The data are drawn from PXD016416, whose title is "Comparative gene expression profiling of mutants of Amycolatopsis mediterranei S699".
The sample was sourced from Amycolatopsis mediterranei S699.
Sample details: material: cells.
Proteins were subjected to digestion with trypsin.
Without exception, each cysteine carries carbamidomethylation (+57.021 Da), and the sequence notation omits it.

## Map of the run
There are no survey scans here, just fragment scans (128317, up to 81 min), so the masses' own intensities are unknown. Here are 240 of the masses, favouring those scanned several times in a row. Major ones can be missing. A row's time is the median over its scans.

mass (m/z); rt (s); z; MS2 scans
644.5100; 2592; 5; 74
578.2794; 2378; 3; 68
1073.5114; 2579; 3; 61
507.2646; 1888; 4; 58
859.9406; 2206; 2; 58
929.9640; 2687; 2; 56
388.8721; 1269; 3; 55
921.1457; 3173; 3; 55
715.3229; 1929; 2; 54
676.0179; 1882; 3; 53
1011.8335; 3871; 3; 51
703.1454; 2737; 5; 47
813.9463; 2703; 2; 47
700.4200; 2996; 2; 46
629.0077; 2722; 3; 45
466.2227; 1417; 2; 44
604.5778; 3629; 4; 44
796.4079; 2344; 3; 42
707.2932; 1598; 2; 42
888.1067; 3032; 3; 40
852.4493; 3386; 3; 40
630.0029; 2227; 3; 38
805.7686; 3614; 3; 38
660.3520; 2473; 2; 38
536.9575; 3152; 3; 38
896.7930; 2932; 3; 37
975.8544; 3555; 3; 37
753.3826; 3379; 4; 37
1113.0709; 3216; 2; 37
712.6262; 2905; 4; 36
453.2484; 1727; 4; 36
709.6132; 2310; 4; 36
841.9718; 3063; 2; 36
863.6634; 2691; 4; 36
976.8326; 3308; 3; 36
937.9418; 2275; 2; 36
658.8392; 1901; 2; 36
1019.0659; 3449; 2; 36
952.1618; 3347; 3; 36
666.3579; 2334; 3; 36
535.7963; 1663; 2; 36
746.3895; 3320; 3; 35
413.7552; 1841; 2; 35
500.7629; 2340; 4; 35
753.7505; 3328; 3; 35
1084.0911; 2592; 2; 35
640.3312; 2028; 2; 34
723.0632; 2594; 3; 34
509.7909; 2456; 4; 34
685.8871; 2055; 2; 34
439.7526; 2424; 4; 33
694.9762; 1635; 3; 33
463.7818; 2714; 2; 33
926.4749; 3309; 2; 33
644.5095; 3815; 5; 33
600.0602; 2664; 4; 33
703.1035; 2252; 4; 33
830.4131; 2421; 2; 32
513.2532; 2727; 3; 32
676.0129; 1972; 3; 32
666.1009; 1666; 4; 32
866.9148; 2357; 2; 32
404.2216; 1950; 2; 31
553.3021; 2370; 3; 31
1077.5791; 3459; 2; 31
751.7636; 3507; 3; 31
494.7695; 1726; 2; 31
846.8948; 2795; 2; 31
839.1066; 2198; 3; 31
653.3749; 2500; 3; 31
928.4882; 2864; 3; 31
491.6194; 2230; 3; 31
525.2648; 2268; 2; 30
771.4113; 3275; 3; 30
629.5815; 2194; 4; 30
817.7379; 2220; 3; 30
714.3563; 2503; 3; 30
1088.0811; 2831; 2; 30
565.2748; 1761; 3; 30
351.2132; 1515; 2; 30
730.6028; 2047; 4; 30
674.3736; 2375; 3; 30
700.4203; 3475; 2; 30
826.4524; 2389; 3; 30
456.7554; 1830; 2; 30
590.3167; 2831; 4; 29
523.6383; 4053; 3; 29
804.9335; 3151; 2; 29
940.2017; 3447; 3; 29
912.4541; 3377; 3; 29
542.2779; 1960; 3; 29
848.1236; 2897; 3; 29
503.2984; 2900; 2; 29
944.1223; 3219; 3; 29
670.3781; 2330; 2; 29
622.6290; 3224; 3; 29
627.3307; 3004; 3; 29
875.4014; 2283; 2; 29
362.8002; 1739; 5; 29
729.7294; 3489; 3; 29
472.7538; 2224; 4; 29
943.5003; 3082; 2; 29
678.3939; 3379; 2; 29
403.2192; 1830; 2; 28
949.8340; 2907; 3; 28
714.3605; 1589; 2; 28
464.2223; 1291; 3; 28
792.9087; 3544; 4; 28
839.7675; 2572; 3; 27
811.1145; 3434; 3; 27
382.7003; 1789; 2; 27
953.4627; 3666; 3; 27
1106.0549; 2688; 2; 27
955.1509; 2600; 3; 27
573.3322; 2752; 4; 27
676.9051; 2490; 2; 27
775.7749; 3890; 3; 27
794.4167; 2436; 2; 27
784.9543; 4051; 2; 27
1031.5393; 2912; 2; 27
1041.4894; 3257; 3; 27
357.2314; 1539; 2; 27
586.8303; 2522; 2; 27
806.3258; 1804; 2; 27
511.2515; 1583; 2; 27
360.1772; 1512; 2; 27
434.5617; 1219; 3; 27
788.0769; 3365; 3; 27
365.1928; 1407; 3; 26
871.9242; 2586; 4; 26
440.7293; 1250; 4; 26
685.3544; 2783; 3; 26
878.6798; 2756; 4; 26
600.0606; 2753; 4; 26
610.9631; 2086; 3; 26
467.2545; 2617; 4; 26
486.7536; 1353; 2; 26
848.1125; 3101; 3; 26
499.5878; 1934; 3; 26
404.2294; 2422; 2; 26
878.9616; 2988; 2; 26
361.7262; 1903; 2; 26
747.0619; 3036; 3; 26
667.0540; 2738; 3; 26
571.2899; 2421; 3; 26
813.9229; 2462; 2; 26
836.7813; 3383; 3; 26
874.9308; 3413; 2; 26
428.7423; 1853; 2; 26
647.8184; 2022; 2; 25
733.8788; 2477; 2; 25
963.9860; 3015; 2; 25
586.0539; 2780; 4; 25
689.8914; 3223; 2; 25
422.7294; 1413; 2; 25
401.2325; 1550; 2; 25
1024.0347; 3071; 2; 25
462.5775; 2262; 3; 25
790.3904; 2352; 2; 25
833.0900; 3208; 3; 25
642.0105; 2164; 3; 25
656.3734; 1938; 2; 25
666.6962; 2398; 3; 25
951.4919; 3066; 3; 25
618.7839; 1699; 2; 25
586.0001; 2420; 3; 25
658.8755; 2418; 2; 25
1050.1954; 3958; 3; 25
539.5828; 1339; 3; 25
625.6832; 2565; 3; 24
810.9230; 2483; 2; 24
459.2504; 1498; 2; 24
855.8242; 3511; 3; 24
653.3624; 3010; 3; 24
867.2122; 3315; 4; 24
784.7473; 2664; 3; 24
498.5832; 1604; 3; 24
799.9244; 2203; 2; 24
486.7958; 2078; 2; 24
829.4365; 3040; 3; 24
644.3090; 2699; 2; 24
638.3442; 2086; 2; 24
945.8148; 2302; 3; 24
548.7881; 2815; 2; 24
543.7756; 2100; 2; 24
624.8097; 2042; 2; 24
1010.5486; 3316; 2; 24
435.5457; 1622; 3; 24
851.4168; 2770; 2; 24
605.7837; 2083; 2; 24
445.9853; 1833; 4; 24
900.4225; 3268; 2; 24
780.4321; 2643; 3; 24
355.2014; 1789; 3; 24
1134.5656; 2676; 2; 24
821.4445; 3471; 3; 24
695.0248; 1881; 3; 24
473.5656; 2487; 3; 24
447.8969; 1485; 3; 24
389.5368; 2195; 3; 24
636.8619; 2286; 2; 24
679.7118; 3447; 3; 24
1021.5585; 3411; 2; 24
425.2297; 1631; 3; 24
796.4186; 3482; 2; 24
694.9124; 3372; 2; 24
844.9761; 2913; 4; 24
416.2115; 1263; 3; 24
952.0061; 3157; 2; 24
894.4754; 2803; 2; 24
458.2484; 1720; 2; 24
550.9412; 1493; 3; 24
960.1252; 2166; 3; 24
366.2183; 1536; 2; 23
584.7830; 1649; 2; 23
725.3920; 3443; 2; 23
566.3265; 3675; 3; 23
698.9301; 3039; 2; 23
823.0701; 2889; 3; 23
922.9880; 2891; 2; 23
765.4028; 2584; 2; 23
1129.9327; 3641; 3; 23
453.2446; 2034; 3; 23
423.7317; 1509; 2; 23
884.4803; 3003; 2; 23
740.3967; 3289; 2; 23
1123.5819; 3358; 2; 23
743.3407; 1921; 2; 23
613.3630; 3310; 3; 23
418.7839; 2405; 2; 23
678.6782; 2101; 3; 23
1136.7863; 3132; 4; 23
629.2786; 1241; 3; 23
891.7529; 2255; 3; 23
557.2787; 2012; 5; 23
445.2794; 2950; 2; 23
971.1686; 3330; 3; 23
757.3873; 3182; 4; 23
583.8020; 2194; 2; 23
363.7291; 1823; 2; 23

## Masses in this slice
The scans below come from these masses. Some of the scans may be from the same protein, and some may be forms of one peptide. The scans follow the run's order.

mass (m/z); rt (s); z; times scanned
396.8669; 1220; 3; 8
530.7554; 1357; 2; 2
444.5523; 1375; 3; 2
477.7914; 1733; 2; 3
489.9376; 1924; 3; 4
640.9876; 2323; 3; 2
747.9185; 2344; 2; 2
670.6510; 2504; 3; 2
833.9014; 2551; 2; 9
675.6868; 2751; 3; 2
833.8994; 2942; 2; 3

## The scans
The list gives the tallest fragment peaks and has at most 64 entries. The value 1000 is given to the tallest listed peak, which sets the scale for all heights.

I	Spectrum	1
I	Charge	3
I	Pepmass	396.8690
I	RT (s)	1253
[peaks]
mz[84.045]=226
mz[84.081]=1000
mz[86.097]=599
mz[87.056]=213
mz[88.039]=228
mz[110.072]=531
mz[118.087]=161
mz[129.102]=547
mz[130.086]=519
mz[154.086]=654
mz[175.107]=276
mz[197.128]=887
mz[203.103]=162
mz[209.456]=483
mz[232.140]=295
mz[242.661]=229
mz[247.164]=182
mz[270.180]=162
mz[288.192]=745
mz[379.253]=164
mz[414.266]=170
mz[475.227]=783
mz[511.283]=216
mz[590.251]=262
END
Matched peaks:
y2 +GR: 232.140
y4 +NE: 475.227
y5 +D: 590.251
b4: 414.266
b5-17: 511.283
imm E-18: 84.045
imm K-17: 84.081
imm L/I: 86.097
imm N: 87.056
imm D: 88.039
Peptide: KTLANADNEGR
Estimated probability: 90%
Source protein: Acetyl/propionyl-CoA carboxylase, carboxyltransferase subunit (RAM_04820, A0A9R0NRU1)

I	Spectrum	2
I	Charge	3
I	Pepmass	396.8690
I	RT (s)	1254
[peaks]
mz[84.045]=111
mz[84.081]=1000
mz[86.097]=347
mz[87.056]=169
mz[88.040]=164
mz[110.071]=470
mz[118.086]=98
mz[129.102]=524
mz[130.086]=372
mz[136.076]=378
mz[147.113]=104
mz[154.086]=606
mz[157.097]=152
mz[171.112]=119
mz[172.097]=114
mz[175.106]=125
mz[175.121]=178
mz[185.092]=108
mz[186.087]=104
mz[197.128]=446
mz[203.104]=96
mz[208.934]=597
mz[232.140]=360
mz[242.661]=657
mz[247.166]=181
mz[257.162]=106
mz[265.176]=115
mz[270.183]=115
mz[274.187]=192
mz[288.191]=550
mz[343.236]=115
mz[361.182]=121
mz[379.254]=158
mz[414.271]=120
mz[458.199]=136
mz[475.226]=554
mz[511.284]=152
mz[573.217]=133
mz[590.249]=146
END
Same precursor as scan 1 and at about the same time. Recurring here: scan 1's b4, y2, y4 and y5.
Matched peaks:
y1 +R: 175.121
y2 +G: 232.140
y3 +E: 361.182
y4 +N: 475.226
y5 +D: 590.249
b3 +KTL: 343.236
b4 +A: 414.271
y4-17: 458.199
y5-17: 573.217
b5-17: 511.284
imm E-18: 84.045
imm K-17: 84.081
imm L/I: 86.097
imm N: 87.056
imm D: 88.040
Peptide: KTLANADNEGR
Estimated probability: 99%
Source protein: Acetyl/propionyl-CoA carboxylase, carboxyltransferase subunit (RAM_04820, A0A9R0NRU1)

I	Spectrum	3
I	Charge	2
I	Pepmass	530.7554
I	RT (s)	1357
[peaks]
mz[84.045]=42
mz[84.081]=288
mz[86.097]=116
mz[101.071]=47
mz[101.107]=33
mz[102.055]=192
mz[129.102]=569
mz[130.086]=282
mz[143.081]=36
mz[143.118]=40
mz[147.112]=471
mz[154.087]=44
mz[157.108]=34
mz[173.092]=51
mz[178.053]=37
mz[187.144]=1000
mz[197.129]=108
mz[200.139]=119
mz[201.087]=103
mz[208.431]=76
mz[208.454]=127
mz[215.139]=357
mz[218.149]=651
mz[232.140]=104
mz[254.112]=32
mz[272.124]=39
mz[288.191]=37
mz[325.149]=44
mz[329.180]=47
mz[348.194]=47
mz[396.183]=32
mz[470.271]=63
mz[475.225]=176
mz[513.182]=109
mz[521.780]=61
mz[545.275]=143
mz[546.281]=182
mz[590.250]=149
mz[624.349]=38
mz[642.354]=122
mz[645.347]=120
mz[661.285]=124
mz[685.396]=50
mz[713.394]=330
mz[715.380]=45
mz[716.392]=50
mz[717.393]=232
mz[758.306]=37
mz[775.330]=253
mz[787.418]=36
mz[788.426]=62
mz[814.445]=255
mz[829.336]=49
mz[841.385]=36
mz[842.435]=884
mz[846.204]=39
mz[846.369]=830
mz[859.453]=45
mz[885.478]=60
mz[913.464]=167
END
Compared with scan 1, this peptide measures about 128.09 Da lighter. Shared peaks include that scan's y2, y4 and y5.
Matched peaks:
y2 +GR: 232.140
y4 +NE: 475.225
y5 +D: 590.250
y6 +A: 661.285
y7 +N: 775.330
y8 +A: 846.369
b2 +TL: 215.139
y1-18: 157.108
y7-17: 758.306
y8-17: 829.336
b2-18: 197.129
a2: 187.144
imm E-18: 84.045
imm L/I: 86.097
imm E: 102.055
Peptide: TLANADNEGR
Estimated probability: 99%
Source protein: Acetyl/propionyl-CoA carboxylase, carboxyltransferase subunit (RAM_04820, A0A9R0NRU1)

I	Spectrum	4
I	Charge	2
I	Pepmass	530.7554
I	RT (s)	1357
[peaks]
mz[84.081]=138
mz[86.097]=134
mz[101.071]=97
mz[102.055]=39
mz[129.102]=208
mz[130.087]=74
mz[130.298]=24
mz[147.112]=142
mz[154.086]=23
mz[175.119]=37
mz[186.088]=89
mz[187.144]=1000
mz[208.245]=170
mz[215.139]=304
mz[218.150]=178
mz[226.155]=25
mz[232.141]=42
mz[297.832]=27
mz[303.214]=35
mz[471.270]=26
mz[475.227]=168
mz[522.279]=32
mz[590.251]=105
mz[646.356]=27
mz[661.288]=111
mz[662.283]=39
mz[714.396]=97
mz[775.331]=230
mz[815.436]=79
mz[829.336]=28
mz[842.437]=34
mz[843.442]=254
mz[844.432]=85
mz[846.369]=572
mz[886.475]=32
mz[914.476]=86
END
The same precursor as scan 3 and at about the same time. Recurring here: scan 3's b2, y2, y4, y5, y6, y7 and y8.
Matched peaks:
y1 +R: 175.119
y2 +G: 232.141
y4 +NE: 475.227
y5 +D: 590.251
y6 +A: 661.288
y7 +N: 775.331
y8 +A: 846.369
b2 +TL: 215.139
y8-17: 829.336
a2: 187.144
internal-AN: 186.088
imm L/I: 86.097
imm E: 102.055
Peptide: TLANADNEGR
Estimated probability: 99%
Source protein: Acetyl/propionyl-CoA carboxylase, carboxyltransferase subunit (RAM_04820, A0A9R0NRU1)

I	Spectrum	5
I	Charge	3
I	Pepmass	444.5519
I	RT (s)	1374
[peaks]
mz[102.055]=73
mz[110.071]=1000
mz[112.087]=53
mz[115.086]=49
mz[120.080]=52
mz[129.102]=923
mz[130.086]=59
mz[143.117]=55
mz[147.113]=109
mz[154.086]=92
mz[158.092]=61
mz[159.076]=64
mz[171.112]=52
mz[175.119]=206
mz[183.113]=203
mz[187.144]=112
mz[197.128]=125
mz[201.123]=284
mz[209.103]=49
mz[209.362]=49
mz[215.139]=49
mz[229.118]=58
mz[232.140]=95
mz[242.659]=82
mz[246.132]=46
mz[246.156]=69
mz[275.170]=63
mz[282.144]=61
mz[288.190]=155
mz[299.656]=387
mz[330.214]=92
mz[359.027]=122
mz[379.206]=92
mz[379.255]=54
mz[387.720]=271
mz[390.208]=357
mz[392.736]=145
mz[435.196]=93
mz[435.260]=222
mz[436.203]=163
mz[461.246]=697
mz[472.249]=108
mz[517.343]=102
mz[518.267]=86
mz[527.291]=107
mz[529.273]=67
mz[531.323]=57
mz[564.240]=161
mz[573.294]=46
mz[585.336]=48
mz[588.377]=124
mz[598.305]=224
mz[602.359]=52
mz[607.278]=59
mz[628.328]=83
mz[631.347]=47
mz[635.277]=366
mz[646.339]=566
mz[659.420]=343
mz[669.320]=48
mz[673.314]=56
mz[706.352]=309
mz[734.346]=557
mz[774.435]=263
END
Matched peaks:
y1 +R: 175.119
y2 +A: 246.156
y4 +GS: 390.208
y5 +A: 461.246
y6 +H: 598.305
y6^2+: 299.656
b3 +RYD: 435.196
b4 +E: 564.240
b5 +A: 635.277
b6 +V: 734.346
b7^2+ +H: 436.203
y1-17: 158.092
a5: 607.278
a6: 706.352
internal-AVHA: 379.206
imm E: 102.055
imm H: 110.071
imm R-17: 112.087
Peptide: RYDEAVHAGSAR
Estimated probability: 99%
Source protein: Acetyl/propionyl-CoA carboxylase, carboxyltransferase subunit (RAM_04820, A0A9R0NRU1)

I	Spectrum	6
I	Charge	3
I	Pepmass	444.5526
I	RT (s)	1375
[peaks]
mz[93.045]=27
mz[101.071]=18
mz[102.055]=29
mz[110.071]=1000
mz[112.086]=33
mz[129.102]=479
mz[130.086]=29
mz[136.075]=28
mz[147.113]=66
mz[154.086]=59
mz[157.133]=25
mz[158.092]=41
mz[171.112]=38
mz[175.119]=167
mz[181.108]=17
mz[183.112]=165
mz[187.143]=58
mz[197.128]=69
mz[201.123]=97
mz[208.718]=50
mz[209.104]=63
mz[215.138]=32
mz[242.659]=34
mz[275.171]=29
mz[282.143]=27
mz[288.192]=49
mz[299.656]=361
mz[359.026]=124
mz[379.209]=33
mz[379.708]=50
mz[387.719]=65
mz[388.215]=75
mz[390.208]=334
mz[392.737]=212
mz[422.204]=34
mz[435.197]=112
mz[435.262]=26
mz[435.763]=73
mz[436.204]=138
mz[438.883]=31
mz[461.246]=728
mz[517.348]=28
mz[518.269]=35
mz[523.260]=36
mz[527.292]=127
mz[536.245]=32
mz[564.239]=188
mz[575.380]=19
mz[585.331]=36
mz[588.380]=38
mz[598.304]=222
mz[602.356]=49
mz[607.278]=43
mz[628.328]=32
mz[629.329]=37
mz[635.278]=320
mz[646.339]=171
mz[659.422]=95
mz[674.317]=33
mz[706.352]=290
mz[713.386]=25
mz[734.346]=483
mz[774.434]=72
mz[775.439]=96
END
The same precursor as scan 5 and at about the same time. Recurring here: that scan's b5, b6, b7^2+, y1, y4, y5, y6 and y6^2+.
Matched peaks:
y1 +R: 175.119
y4 +GSA: 390.208
y5 +A: 461.246
y6 +H: 598.304
y6^2+: 299.656
b3 +RYD: 435.197
b4 +E: 564.239
b5 +A: 635.278
b6 +V: 734.346
b7^2+ +H: 436.204
y1-17: 158.092
a4: 536.245
a5: 607.278
a6: 706.352
internal-AV: 171.112
internal-HA-28: 181.108
internal-HA: 209.104
internal-AVHA: 379.209
imm E: 102.055
imm H: 110.071
imm R-17: 112.086
imm Y: 136.075
Peptide: RYDEAVHAGSAR
Estimated probability: 99%
Source protein: Acetyl/propionyl-CoA carboxylase, carboxyltransferase subunit (RAM_04820, A0A9R0NRU1)

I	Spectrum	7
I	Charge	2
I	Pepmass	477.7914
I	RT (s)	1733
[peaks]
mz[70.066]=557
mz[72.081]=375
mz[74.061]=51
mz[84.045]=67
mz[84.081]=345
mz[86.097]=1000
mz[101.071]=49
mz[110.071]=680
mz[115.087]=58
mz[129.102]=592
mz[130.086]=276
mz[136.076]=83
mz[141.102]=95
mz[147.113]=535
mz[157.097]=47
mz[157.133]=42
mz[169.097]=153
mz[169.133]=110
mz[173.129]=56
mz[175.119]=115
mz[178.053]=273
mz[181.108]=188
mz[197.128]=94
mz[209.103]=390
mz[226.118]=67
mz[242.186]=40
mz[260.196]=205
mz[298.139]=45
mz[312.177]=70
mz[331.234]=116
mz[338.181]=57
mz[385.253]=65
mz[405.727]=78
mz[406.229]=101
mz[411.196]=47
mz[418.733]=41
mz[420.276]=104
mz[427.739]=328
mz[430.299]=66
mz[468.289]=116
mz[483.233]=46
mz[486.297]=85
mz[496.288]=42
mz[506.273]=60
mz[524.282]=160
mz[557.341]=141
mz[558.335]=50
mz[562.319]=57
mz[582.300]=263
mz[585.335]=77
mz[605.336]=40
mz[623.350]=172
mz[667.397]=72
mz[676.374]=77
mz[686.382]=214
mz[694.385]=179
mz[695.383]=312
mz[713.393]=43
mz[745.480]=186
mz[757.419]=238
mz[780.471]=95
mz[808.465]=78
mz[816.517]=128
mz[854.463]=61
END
Matched peaks:
y1 +K: 147.113
y2 +L: 260.196
y3 +A: 331.234
y4 +V: 430.299
y7 +TTI: 745.480
y8 +A: 816.517
b2 +HA: 209.103
b4 +TT: 411.196
b5 +I: 524.282
b6 +V: 623.350
b6^2+: 312.177
b7 +A: 694.385
y1-18: 129.102
y1-17: 130.086
y2-18: 242.186
b5-18: 506.273
b6-18: 605.336
b7-18: 676.374
a2: 181.108
a5: 496.288
parent-18^2+: 468.289
imm V: 72.081
imm T: 74.061
imm K-17: 84.081
imm L/I: 86.097
imm H: 110.071
b7 M+1: 695.383
Peptide: HATTIVALK isolated at M+1
Estimated probability: 90%
Source protein: Iron ABC transporter ATPase (RAM_33510, A0A9R0P2R4)

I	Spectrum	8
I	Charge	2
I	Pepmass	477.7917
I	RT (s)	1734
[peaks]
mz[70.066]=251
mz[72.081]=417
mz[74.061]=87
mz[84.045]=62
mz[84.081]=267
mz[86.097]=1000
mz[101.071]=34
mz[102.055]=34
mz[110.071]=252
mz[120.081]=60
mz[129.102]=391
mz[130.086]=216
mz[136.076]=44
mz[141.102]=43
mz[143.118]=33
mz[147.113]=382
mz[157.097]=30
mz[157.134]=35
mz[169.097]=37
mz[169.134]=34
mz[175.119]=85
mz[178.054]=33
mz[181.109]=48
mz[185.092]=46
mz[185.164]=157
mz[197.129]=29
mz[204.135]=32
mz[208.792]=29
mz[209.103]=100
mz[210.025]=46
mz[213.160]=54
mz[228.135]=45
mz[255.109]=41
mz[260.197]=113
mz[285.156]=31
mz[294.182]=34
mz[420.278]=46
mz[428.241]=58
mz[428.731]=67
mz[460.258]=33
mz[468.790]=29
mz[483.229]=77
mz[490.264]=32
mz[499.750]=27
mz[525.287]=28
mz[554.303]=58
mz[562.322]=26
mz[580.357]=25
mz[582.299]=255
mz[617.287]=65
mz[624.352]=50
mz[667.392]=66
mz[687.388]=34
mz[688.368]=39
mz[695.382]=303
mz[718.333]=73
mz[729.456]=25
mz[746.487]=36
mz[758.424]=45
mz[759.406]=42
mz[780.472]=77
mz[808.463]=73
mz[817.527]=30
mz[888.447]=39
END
Matched peaks: none made
Peptide: no reliable match

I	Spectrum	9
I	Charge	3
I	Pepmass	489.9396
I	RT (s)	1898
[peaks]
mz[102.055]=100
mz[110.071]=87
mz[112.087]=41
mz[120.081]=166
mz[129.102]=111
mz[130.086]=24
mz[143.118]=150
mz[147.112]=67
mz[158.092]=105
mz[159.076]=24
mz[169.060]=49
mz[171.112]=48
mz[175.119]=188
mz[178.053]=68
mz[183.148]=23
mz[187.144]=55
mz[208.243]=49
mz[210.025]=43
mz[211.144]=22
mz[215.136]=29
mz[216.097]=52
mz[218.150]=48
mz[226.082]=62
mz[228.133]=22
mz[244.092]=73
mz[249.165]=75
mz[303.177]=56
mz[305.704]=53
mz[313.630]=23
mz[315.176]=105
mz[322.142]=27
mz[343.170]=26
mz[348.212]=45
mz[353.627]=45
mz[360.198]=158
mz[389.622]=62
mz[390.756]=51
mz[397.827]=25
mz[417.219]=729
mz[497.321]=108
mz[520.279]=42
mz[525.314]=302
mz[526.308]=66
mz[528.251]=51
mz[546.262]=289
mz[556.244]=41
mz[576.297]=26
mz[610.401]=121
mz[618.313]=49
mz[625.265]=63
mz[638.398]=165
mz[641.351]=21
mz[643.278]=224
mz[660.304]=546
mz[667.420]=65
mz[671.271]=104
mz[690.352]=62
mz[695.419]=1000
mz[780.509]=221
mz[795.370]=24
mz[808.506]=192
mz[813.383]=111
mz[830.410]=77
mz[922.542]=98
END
Matched peaks:
y1 +R: 175.119
y3 +GA: 303.177
y4 +G: 360.198
y5 +G: 417.219
y6 +E: 546.262
y7 +N: 660.304
y9 +GI: 830.410
b2 +TG: 159.076
b3 +R: 315.176
b3^2+: 158.092
b5 +PI: 525.314
b6 +I: 638.398
b7 +G: 695.419
b7^2+: 348.212
b8 +I: 808.506
b9 +N: 922.542
y4-17: 343.170
y6-18: 528.251
y7-17: 643.278
y7-17^2+: 322.142
y9-17: 813.383
y11-17^2+: 520.279
a5: 497.321
a6: 610.401
a7: 667.420
a8: 780.509
internal-IG-28: 143.118
internal-IG: 171.112
internal-PI-28: 183.148
internal-PI: 211.144
internal-NE-28: 216.097
internal-NE-18: 226.082
internal-IN: 228.133
internal-NE: 244.092
imm E: 102.055
imm R-17: 112.087
Peptide: TGRPIIGINEGGGAR
Estimated probability: 99%
Source protein: Acetyl/propionyl-CoA carboxylase, carboxyltransferase subunit (RAM_04820, A0A9R0NRU1)

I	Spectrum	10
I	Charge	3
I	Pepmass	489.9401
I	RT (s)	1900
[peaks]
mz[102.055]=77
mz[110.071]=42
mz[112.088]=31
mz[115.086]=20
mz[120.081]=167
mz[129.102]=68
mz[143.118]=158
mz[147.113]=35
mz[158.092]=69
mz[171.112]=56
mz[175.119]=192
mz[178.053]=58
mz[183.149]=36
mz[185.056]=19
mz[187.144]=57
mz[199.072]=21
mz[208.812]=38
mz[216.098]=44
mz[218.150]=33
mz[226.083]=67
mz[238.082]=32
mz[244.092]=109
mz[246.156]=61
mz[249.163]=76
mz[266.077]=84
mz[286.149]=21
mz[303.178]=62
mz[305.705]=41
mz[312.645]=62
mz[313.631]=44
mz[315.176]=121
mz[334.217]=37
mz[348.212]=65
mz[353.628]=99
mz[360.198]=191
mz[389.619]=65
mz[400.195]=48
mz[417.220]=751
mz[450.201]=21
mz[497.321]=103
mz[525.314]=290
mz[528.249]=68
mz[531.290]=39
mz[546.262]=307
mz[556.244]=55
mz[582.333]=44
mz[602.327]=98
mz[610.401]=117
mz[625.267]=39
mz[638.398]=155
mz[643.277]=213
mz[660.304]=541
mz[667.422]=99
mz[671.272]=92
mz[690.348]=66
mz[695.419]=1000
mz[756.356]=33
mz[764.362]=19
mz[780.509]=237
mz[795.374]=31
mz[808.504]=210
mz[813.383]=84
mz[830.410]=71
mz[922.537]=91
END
The same precursor as scan 9 and at about the same time. Recurring here: that scan's b9, y1, y3, y4, y5, y6, y7 and y9.
Matched peaks:
y1 +R: 175.119
y2 +A: 246.156
y3 +G: 303.178
y4 +G: 360.198
y5 +G: 417.220
y6 +E: 546.262
y7 +N: 660.304
y9 +GI: 830.410
b3 +TGR: 315.176
b3^2+: 158.092
b5 +PI: 525.314
b6 +I: 638.398
b7 +G: 695.419
b7^2+: 348.212
b8 +I: 808.504
b9 +N: 922.537
y3-17: 286.149
y5-17: 400.195
y6-18: 528.249
y7-17: 643.277
y8-17: 756.356
y9-17: 813.383
a5: 497.321
a6: 610.401
a7: 667.422
a8: 780.509
internal-IG-28: 143.118
internal-IG: 171.112
internal-NE-28: 216.098
internal-NE-18: 226.083
internal-NE: 244.092
imm E: 102.055
imm R-17: 112.088
Peptide: TGRPIIGINEGGGAR
Estimated probability: 99%
Source protein: Acetyl/propionyl-CoA carboxylase, carboxyltransferase subunit (RAM_04820, A0A9R0NRU1)

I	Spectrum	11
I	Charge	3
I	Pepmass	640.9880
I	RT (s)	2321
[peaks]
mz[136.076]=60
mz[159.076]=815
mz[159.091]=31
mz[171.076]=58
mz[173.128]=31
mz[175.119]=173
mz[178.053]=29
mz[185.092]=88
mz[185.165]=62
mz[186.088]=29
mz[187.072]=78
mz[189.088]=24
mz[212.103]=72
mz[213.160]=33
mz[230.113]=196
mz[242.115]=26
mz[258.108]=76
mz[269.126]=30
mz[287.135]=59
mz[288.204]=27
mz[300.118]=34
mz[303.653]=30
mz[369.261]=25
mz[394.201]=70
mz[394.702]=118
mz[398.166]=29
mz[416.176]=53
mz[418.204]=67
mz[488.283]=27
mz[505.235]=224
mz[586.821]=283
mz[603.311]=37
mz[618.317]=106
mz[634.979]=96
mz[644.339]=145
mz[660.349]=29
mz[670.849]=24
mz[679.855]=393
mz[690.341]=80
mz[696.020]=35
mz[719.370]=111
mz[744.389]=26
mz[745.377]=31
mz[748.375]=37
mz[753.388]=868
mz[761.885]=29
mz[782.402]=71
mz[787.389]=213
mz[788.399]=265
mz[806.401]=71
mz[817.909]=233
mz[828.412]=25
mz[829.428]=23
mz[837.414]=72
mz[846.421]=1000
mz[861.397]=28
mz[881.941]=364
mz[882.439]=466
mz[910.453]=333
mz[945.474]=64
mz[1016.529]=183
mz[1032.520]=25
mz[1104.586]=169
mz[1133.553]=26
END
Matched peaks:
y1 +R: 175.119
y4 +GGE: 418.204
y5 +S: 505.235
y6 +L: 618.317
y7 +T: 719.370
y8 +S: 806.401
y10 +PL: 1016.529
y11^2+ +R: 586.821
y12^2+ +D: 644.339
y13^2+ +A: 679.855
y14^2+ +F: 753.388
y15^2+ +E: 817.909
y16^2+ +G: 846.421
y17^2+ +A: 881.941
y18^2+ +G: 910.453
b2 +TG: 159.076
b3 +A: 230.113
b4 +G: 287.135
b5 +E: 416.176
y8-18^2+: 394.702
y13-18^2+: 670.849
y14-18^2+: 744.389
y16-18^2+: 837.414
b3-18: 212.103
b4-18: 269.126
b5-18: 398.166
parent-18^3+: 634.979
internal-ST-18: 171.076
internal-GAG: 186.088
internal-GE: 187.072
internal-ST: 189.088
internal-AGE: 258.108
y17^2+ M+1: 882.439
Peptide: TGAGEFADRPLSTLSGGER
Estimated probability: 99%
Source protein: Iron ABC transporter ATPase (RAM_33510, A0A9R0P2R4)
Another precursor seems to contribute: LVRPFTDDSTPSDAELR/3 at m/z 640.32, with b2 213.160, y2 288.204, b3 369.261, y4 488.283, y5 603.311, y6 690.341, y7 787.389

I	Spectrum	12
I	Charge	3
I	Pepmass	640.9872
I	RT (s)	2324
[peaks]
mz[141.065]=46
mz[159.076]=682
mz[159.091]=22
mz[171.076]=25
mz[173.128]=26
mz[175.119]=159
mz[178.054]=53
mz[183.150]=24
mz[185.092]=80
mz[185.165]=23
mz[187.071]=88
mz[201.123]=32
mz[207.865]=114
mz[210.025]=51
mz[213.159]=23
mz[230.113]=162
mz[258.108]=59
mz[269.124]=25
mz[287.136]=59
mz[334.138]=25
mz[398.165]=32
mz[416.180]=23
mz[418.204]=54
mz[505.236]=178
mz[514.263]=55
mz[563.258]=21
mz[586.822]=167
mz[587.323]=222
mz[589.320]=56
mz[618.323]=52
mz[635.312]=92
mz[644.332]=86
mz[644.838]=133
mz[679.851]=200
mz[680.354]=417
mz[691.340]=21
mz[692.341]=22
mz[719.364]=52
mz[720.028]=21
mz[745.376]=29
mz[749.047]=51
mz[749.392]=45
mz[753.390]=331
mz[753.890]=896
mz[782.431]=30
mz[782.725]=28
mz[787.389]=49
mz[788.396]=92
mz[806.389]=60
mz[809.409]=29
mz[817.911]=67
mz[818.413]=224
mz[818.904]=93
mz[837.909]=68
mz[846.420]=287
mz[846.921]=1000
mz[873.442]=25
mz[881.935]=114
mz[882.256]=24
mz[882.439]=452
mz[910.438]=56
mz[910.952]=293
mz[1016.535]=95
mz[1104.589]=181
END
Same precursor as scan 11 and at about the same time. The peaks in common include that scan's y11^2+, y12^2+, y13^2+, y14^2+, y15^2+, y16^2+, y17^2+ and y18^2+.
Matched peaks:
y1 +R: 175.119
y4 +GGE: 418.204
y5 +S: 505.236
y6 +L: 618.323
y7 +T: 719.364
y8 +S: 806.389
y10 +PL: 1016.535
y11^2+ +R: 586.822
y12^2+ +D: 644.332
y13^2+ +A: 679.851
y14^2+ +F: 753.390
y15^2+ +E: 817.911
y16^2+ +G: 846.420
y17^2+ +A: 881.935
y18^2+ +G: 910.438
b2 +TG: 159.076
b3 +A: 230.113
b4 +G: 287.136
b5 +E: 416.180
b17^2+: 809.409
y8-18: 788.396
y16-17^2+: 837.909
b2-18: 141.065
b4-18: 269.124
b5-18: 398.165
parent-17^3+: 635.312
internal-AGE: 258.108
internal-GEF: 334.138
y11^2+ M+1: 587.323
y12^2+ M+1: 644.838
Peptide: TGAGEFADRPLSTLSGGER
Estimated probability: 99%
Source protein: Iron ABC transporter ATPase (RAM_33510, A0A9R0P2R4)

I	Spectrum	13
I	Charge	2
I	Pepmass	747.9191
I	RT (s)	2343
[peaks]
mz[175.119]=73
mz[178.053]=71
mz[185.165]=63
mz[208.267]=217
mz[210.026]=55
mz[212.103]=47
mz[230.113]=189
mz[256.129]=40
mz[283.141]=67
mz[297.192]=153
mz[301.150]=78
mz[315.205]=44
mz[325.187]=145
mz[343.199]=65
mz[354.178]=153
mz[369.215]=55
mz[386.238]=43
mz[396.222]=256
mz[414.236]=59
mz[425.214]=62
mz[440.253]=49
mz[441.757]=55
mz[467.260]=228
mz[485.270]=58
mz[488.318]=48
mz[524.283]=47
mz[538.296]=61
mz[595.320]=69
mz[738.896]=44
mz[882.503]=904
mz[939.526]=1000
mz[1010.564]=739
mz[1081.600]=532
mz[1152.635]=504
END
Matched peaks:
y1 +R: 175.119
y4 +VLT: 488.318
y8: 882.503
y8^2+: 441.757
y9 +G: 939.526
y10 +A: 1010.564
y11 +A: 1081.600
y12 +A: 1152.635
b3 +AGT: 230.113
b4 +I: 343.199
b5 +A: 414.236
b6 +A: 485.270
b3-18: 212.103
b4-18: 325.187
b5-18: 396.222
b6-18: 467.260
b7-18: 538.296
b8-18: 595.320
a4: 315.205
a5: 386.238
Peptide: AGTIAAAGPPAEVLTR
Estimated probability: 99%
Source protein: Iron ABC transporter ATPase (RAM_33510, A0A9R0P2R4)

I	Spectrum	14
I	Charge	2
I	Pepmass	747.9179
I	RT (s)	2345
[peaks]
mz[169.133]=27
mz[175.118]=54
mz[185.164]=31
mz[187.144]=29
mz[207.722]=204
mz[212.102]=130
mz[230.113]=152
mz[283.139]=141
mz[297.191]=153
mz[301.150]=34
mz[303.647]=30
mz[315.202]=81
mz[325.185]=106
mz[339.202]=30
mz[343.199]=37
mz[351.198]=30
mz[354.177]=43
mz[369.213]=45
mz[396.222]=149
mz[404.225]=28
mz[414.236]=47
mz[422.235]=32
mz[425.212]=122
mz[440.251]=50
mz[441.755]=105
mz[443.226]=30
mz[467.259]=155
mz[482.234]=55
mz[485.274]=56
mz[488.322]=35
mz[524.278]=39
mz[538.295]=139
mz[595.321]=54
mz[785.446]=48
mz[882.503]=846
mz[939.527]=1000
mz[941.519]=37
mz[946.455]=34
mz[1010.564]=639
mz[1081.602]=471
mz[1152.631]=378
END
The same precursor as scan 13 and at about the same time. Shared peaks include that scan's y1, y4, y8, y8^2+, y9, y10, y11 and y12.
Matched peaks:
y1 +R: 175.118
y4 +VLT: 488.322
y7 +PAE: 785.446
y8 +P: 882.503
y8^2+: 441.755
y9 +G: 939.527
y10 +A: 1010.564
y11 +A: 1081.602
y12 +A: 1152.631
b3 +AGT: 230.113
b4 +I: 343.199
b5 +A: 414.236
b6 +A: 485.274
b3-18: 212.102
b4-18: 325.185
b5-18: 396.222
b6-18: 467.259
b7-18: 538.295
b8-18: 595.321
a4: 315.202
Peptide: AGTIAAAGPPAEVLTR
Estimated probability: 99%
Source protein: Iron ABC transporter ATPase (RAM_33510, A0A9R0P2R4)

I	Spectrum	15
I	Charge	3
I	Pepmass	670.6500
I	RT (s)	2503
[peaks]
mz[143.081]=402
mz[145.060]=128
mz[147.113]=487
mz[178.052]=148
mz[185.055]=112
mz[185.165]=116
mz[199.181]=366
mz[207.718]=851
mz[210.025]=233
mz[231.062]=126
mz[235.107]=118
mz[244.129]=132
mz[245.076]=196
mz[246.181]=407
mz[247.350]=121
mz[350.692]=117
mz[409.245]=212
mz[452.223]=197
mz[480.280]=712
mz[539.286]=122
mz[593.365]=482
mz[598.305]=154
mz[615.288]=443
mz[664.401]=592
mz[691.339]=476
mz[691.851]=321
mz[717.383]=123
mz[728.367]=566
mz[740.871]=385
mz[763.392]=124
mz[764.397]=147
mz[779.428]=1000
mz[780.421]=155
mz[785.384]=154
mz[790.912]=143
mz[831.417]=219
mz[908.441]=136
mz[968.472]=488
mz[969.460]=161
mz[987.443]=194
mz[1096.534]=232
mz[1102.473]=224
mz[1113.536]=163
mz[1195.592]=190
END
Matched peaks:
y1 +K: 147.113
y2 +V: 246.181
y3 +Y: 409.245
y4 +A: 480.280
y5 +I: 593.365
y6 +A: 664.401
y7 +D: 779.428
b2 +SG: 145.060
b3 +V: 244.129
b5 +AH: 452.223
b6 +Y: 615.288
b7 +L: 728.367
b10 +GSD: 987.443
b11 +D: 1102.473
internal-DD: 231.062
internal-AY: 235.107
internal-DE: 245.076
Peptide: SGVAHYLGSDDEDAIAYVK
Estimated probability: 90%
Source protein: Acetyl/propionyl-CoA carboxylase, carboxyltransferase subunit (RAM_04820, A0A9R0NRU1)

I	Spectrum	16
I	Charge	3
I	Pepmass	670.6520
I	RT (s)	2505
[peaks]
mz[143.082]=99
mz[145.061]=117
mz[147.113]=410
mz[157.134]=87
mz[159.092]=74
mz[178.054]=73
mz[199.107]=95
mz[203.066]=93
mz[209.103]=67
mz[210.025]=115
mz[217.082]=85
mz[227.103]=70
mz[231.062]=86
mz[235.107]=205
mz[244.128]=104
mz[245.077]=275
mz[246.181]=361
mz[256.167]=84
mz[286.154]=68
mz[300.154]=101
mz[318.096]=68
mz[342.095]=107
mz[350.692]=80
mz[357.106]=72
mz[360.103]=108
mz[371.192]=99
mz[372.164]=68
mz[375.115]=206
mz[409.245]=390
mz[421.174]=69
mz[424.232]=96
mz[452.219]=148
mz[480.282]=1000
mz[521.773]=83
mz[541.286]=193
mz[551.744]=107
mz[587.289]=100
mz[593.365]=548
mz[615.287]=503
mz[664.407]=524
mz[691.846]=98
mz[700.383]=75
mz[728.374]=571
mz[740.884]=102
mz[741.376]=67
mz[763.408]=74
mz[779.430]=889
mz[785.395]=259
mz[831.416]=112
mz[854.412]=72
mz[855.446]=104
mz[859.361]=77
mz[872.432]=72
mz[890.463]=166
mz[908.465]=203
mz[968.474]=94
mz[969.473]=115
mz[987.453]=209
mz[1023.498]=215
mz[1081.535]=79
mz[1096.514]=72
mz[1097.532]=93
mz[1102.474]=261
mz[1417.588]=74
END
The same precursor as scan 15 and at about the same time. Shared peaks include that scan's b11, y1, y2, y3, y4, y5, y6 and y7.
Matched peaks:
y1 +K: 147.113
y2 +V: 246.181
y3 +Y: 409.245
y4 +A: 480.282
y5 +I: 593.365
y6 +A: 664.407
y7 +D: 779.430
y8 +E: 908.465
y9 +D: 1023.498
b2 +SG: 145.061
b3 +V: 244.128
b5 +AH: 452.219
b6 +Y: 615.287
b7 +L: 728.374
b8 +G: 785.395
b9 +S: 872.432
b10 +D: 987.453
b11 +D: 1102.474
b11^2+: 551.744
b14 +EDA: 1417.588
y8-18: 890.463
b9-18: 854.412
a5: 424.232
a6: 587.289
internal-SD: 203.066
internal-AH: 209.103
internal-DE-28: 217.082
internal-DD: 231.062
internal-AY: 235.107
internal-DE: 245.077
internal-AIA: 256.167
internal-DAI: 300.154
internal-SDD: 318.096
internal-DDE-18: 342.095
internal-DDE: 360.103
internal-DAIA: 371.192
internal-AHY: 372.164
internal-GSDD: 375.115
Peptide: SGVAHYLGSDDEDAIAYVK
Estimated probability: 99%
Source protein: Acetyl/propionyl-CoA carboxylase, carboxyltransferase subunit (RAM_04820, A0A9R0NRU1)

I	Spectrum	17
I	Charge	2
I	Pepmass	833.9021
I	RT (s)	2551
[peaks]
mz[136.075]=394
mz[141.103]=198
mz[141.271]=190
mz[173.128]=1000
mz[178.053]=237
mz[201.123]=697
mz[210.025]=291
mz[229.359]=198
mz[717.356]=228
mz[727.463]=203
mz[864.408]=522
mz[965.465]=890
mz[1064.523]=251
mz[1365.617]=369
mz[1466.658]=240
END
Matched peaks:
y7: 717.356
y8 +F: 864.408
y9 +T: 965.465
y10 +V: 1064.523
y13 +GED: 1365.617
y14 +T: 1466.658
b2 +TV: 201.123
a2: 173.128
Peptide: TVTGEDVTFEELGGGR
Estimated probability: 90%
Source protein: Acetyl/propionyl-CoA carboxylase, carboxyltransferase subunit (RAM_04820, A0A9R0NRU1)

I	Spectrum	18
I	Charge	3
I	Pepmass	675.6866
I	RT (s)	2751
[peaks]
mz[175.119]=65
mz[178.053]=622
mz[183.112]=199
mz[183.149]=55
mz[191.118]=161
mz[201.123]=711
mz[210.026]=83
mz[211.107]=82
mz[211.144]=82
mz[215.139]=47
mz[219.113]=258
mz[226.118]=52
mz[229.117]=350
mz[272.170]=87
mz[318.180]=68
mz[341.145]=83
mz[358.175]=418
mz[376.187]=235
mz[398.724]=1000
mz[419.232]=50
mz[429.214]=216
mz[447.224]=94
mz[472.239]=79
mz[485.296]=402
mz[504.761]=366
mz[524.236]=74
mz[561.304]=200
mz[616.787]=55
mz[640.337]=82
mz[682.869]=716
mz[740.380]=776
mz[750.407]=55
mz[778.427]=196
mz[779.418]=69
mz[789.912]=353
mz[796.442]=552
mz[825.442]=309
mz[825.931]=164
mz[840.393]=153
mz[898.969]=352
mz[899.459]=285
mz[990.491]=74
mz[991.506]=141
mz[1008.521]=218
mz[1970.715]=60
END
Matched peaks:
y1 +R: 175.119
y2 +P: 272.170
y4 +GR: 485.296
y7 +PVD: 796.442
y7^2+: 398.724
y9 +PD: 1008.521
y9^2+: 504.761
y10^2+ +I: 561.304
y13^2+ +GSV: 682.869
y14^2+ +D: 740.380
y15^2+ +V: 789.912
y16^2+ +A: 825.442
y17^2+ +F: 898.969
b2 +EV: 229.117
b3 +F: 376.187
b4 +A: 447.224
y7-18: 778.427
y7-17: 779.418
y9-17: 991.506
b2-18: 211.107
b3-18: 358.175
b4-18: 429.214
a2: 201.123
internal-IP-28: 183.149
internal-FA-28: 191.118
internal-IP: 211.144
internal-FA: 219.113
internal-VFA: 318.180
internal-PDPVD: 524.236
Peptide: EVFAVDGSVIPDPVDGRPR
Estimated probability: 99%
Source protein: Iron ABC transporter ATPase (RAM_33510, A0A9R0P2R4)

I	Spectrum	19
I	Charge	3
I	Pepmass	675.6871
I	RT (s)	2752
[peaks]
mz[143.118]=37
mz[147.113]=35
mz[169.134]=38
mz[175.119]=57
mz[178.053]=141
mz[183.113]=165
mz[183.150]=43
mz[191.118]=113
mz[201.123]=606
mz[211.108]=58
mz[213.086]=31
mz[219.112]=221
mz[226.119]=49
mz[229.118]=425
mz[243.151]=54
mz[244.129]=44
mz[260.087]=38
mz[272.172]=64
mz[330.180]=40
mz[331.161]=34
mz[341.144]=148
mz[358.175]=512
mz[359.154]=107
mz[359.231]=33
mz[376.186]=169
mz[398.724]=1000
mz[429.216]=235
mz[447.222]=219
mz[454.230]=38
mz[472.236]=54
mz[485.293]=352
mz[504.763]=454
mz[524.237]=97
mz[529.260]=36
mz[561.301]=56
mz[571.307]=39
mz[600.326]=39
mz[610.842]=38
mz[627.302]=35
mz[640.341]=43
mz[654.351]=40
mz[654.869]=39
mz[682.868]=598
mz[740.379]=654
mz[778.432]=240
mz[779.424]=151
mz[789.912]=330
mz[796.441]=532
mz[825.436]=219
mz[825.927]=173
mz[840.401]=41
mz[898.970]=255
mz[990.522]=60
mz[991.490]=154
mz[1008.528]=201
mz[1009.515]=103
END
The same precursor as scan 18 and at about the same time. Recurring here: scan 18's y9, y9^2+, y10^2+, y13^2+, y14^2+, y15^2+, y16^2+ and y17^2+.
Matched peaks:
y1 +R: 175.119
y2 +P: 272.172
y4 +GR: 485.293
y4^2+: 243.151
y5 +D: 600.326
y7 +PV: 796.441
y7^2+: 398.724
y9 +PD: 1008.528
y9^2+: 504.763
y10^2+ +I: 561.301
y11^2+ +V: 610.842
y12^2+ +S: 654.351
y13^2+ +G: 682.868
y14^2+ +D: 740.379
y15^2+ +V: 789.912
y16^2+ +A: 825.436
y17^2+ +F: 898.970
b2 +EV: 229.118
b3 +F: 376.186
b4 +A: 447.222
y7-18: 778.432
y7-17: 779.424
y9-18: 990.522
y9-17: 991.490
b2-18: 211.108
b3-18: 358.175
b4-18: 429.216
a2: 201.123
internal-FA-28: 191.118
internal-PD: 213.086
internal-FA: 219.112
internal-GSV-18: 226.119
internal-GSV: 244.129
internal-DGS: 260.087
internal-VDGS: 359.154
internal-PDPVD: 524.237
Peptide: EVFAVDGSVIPDPVDGRPR
Estimated probability: 99%
Source protein: Iron ABC transporter ATPase (RAM_33510, A0A9R0P2R4)

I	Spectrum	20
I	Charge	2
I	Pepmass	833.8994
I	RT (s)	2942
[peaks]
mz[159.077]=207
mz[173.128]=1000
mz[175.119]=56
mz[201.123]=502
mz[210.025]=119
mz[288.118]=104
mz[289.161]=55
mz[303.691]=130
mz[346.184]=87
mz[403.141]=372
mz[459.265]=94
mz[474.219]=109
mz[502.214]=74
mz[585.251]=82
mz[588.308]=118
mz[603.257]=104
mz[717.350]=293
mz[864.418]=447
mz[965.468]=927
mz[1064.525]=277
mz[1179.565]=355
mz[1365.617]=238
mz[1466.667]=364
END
The same precursor as scan 17, but 7 min later. Recurring here: scan 17's b2, y7, y8, y9, y10, y13 and y14.
Matched peaks:
y1 +R: 175.119
y3 +GG: 289.161
y4 +G: 346.184
y5 +L: 459.265
y6 +E: 588.308
y7 +E: 717.350
y8 +F: 864.418
y9 +T: 965.468
y10 +V: 1064.525
y11 +D: 1179.565
y13 +GE: 1365.617
y14 +T: 1466.667
b2 +TV: 201.123
b6: 603.257
b6-18: 585.251
a2: 173.128
internal-TG: 159.077
internal-TGE: 288.118
Peptide: TVTGEDVTFEELGGGR
Estimated probability: 99%
Source protein: Acetyl/propionyl-CoA carboxylase, carboxyltransferase subunit (RAM_04820, A0A9R0NRU1)

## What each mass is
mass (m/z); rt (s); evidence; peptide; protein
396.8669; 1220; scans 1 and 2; KTLANADNEGR; Acetyl/propionyl-CoA carboxylase, carboxyltransferase subunit (A0A9R0NRU1)
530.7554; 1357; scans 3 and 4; TLANADNEGR; Acetyl/propionyl-CoA carboxylase, carboxyltransferase subunit (A0A9R0NRU1)
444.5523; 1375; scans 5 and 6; RYDEAVHAGSAR; Acetyl/propionyl-CoA carboxylase, carboxyltransferase subunit (A0A9R0NRU1)
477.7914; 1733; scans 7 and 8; HATTIVALK isolated at M+1; Iron ABC transporter ATPase (A0A9R0P2R4)
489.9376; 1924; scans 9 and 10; TGRPIIGINEGGGAR; Acetyl/propionyl-CoA carboxylase, carboxyltransferase subunit (A0A9R0NRU1)
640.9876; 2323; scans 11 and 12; TGAGEFADRPLSTLSGGER; Iron ABC transporter ATPase (A0A9R0P2R4)
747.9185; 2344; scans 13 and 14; AGTIAAAGPPAEVLTR; Iron ABC transporter ATPase (A0A9R0P2R4)
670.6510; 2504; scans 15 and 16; SGVAHYLGSDDEDAIAYVK; Acetyl/propionyl-CoA carboxylase, carboxyltransferase subunit (A0A9R0NRU1)
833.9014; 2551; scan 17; TVTGEDVTFEELGGGR; Acetyl/propionyl-CoA carboxylase, carboxyltransferase subunit (A0A9R0NRU1)
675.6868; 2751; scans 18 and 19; EVFAVDGSVIPDPVDGRPR; Iron ABC transporter ATPase (A0A9R0P2R4)
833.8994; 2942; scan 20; TVTGEDVTFEELGGGR; Acetyl/propionyl-CoA carboxylase, carboxyltransferase subunit (A0A9R0NRU1)

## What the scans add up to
- Scans 1, 2, 3, 4, 5, 6, 9, 10, 15, 16, 17 and 20: 6 peptides of Acetyl/propionyl-CoA carboxylase, carboxyltransferase subunit (RAM_04820, A0A9R0NRU1). These scans cover residues 31-42, 138-152, 220-235, 241-259 and 469-479 of its 545 residues.
- Scans 7, 11, 12, 13, 14, 18 and 19: 4 peptides of Iron ABC transporter ATPase (RAM_33510, A0A9R0P2R4). These scans cover residues 126-144, 201-225 and 230-248 of its 256 residues.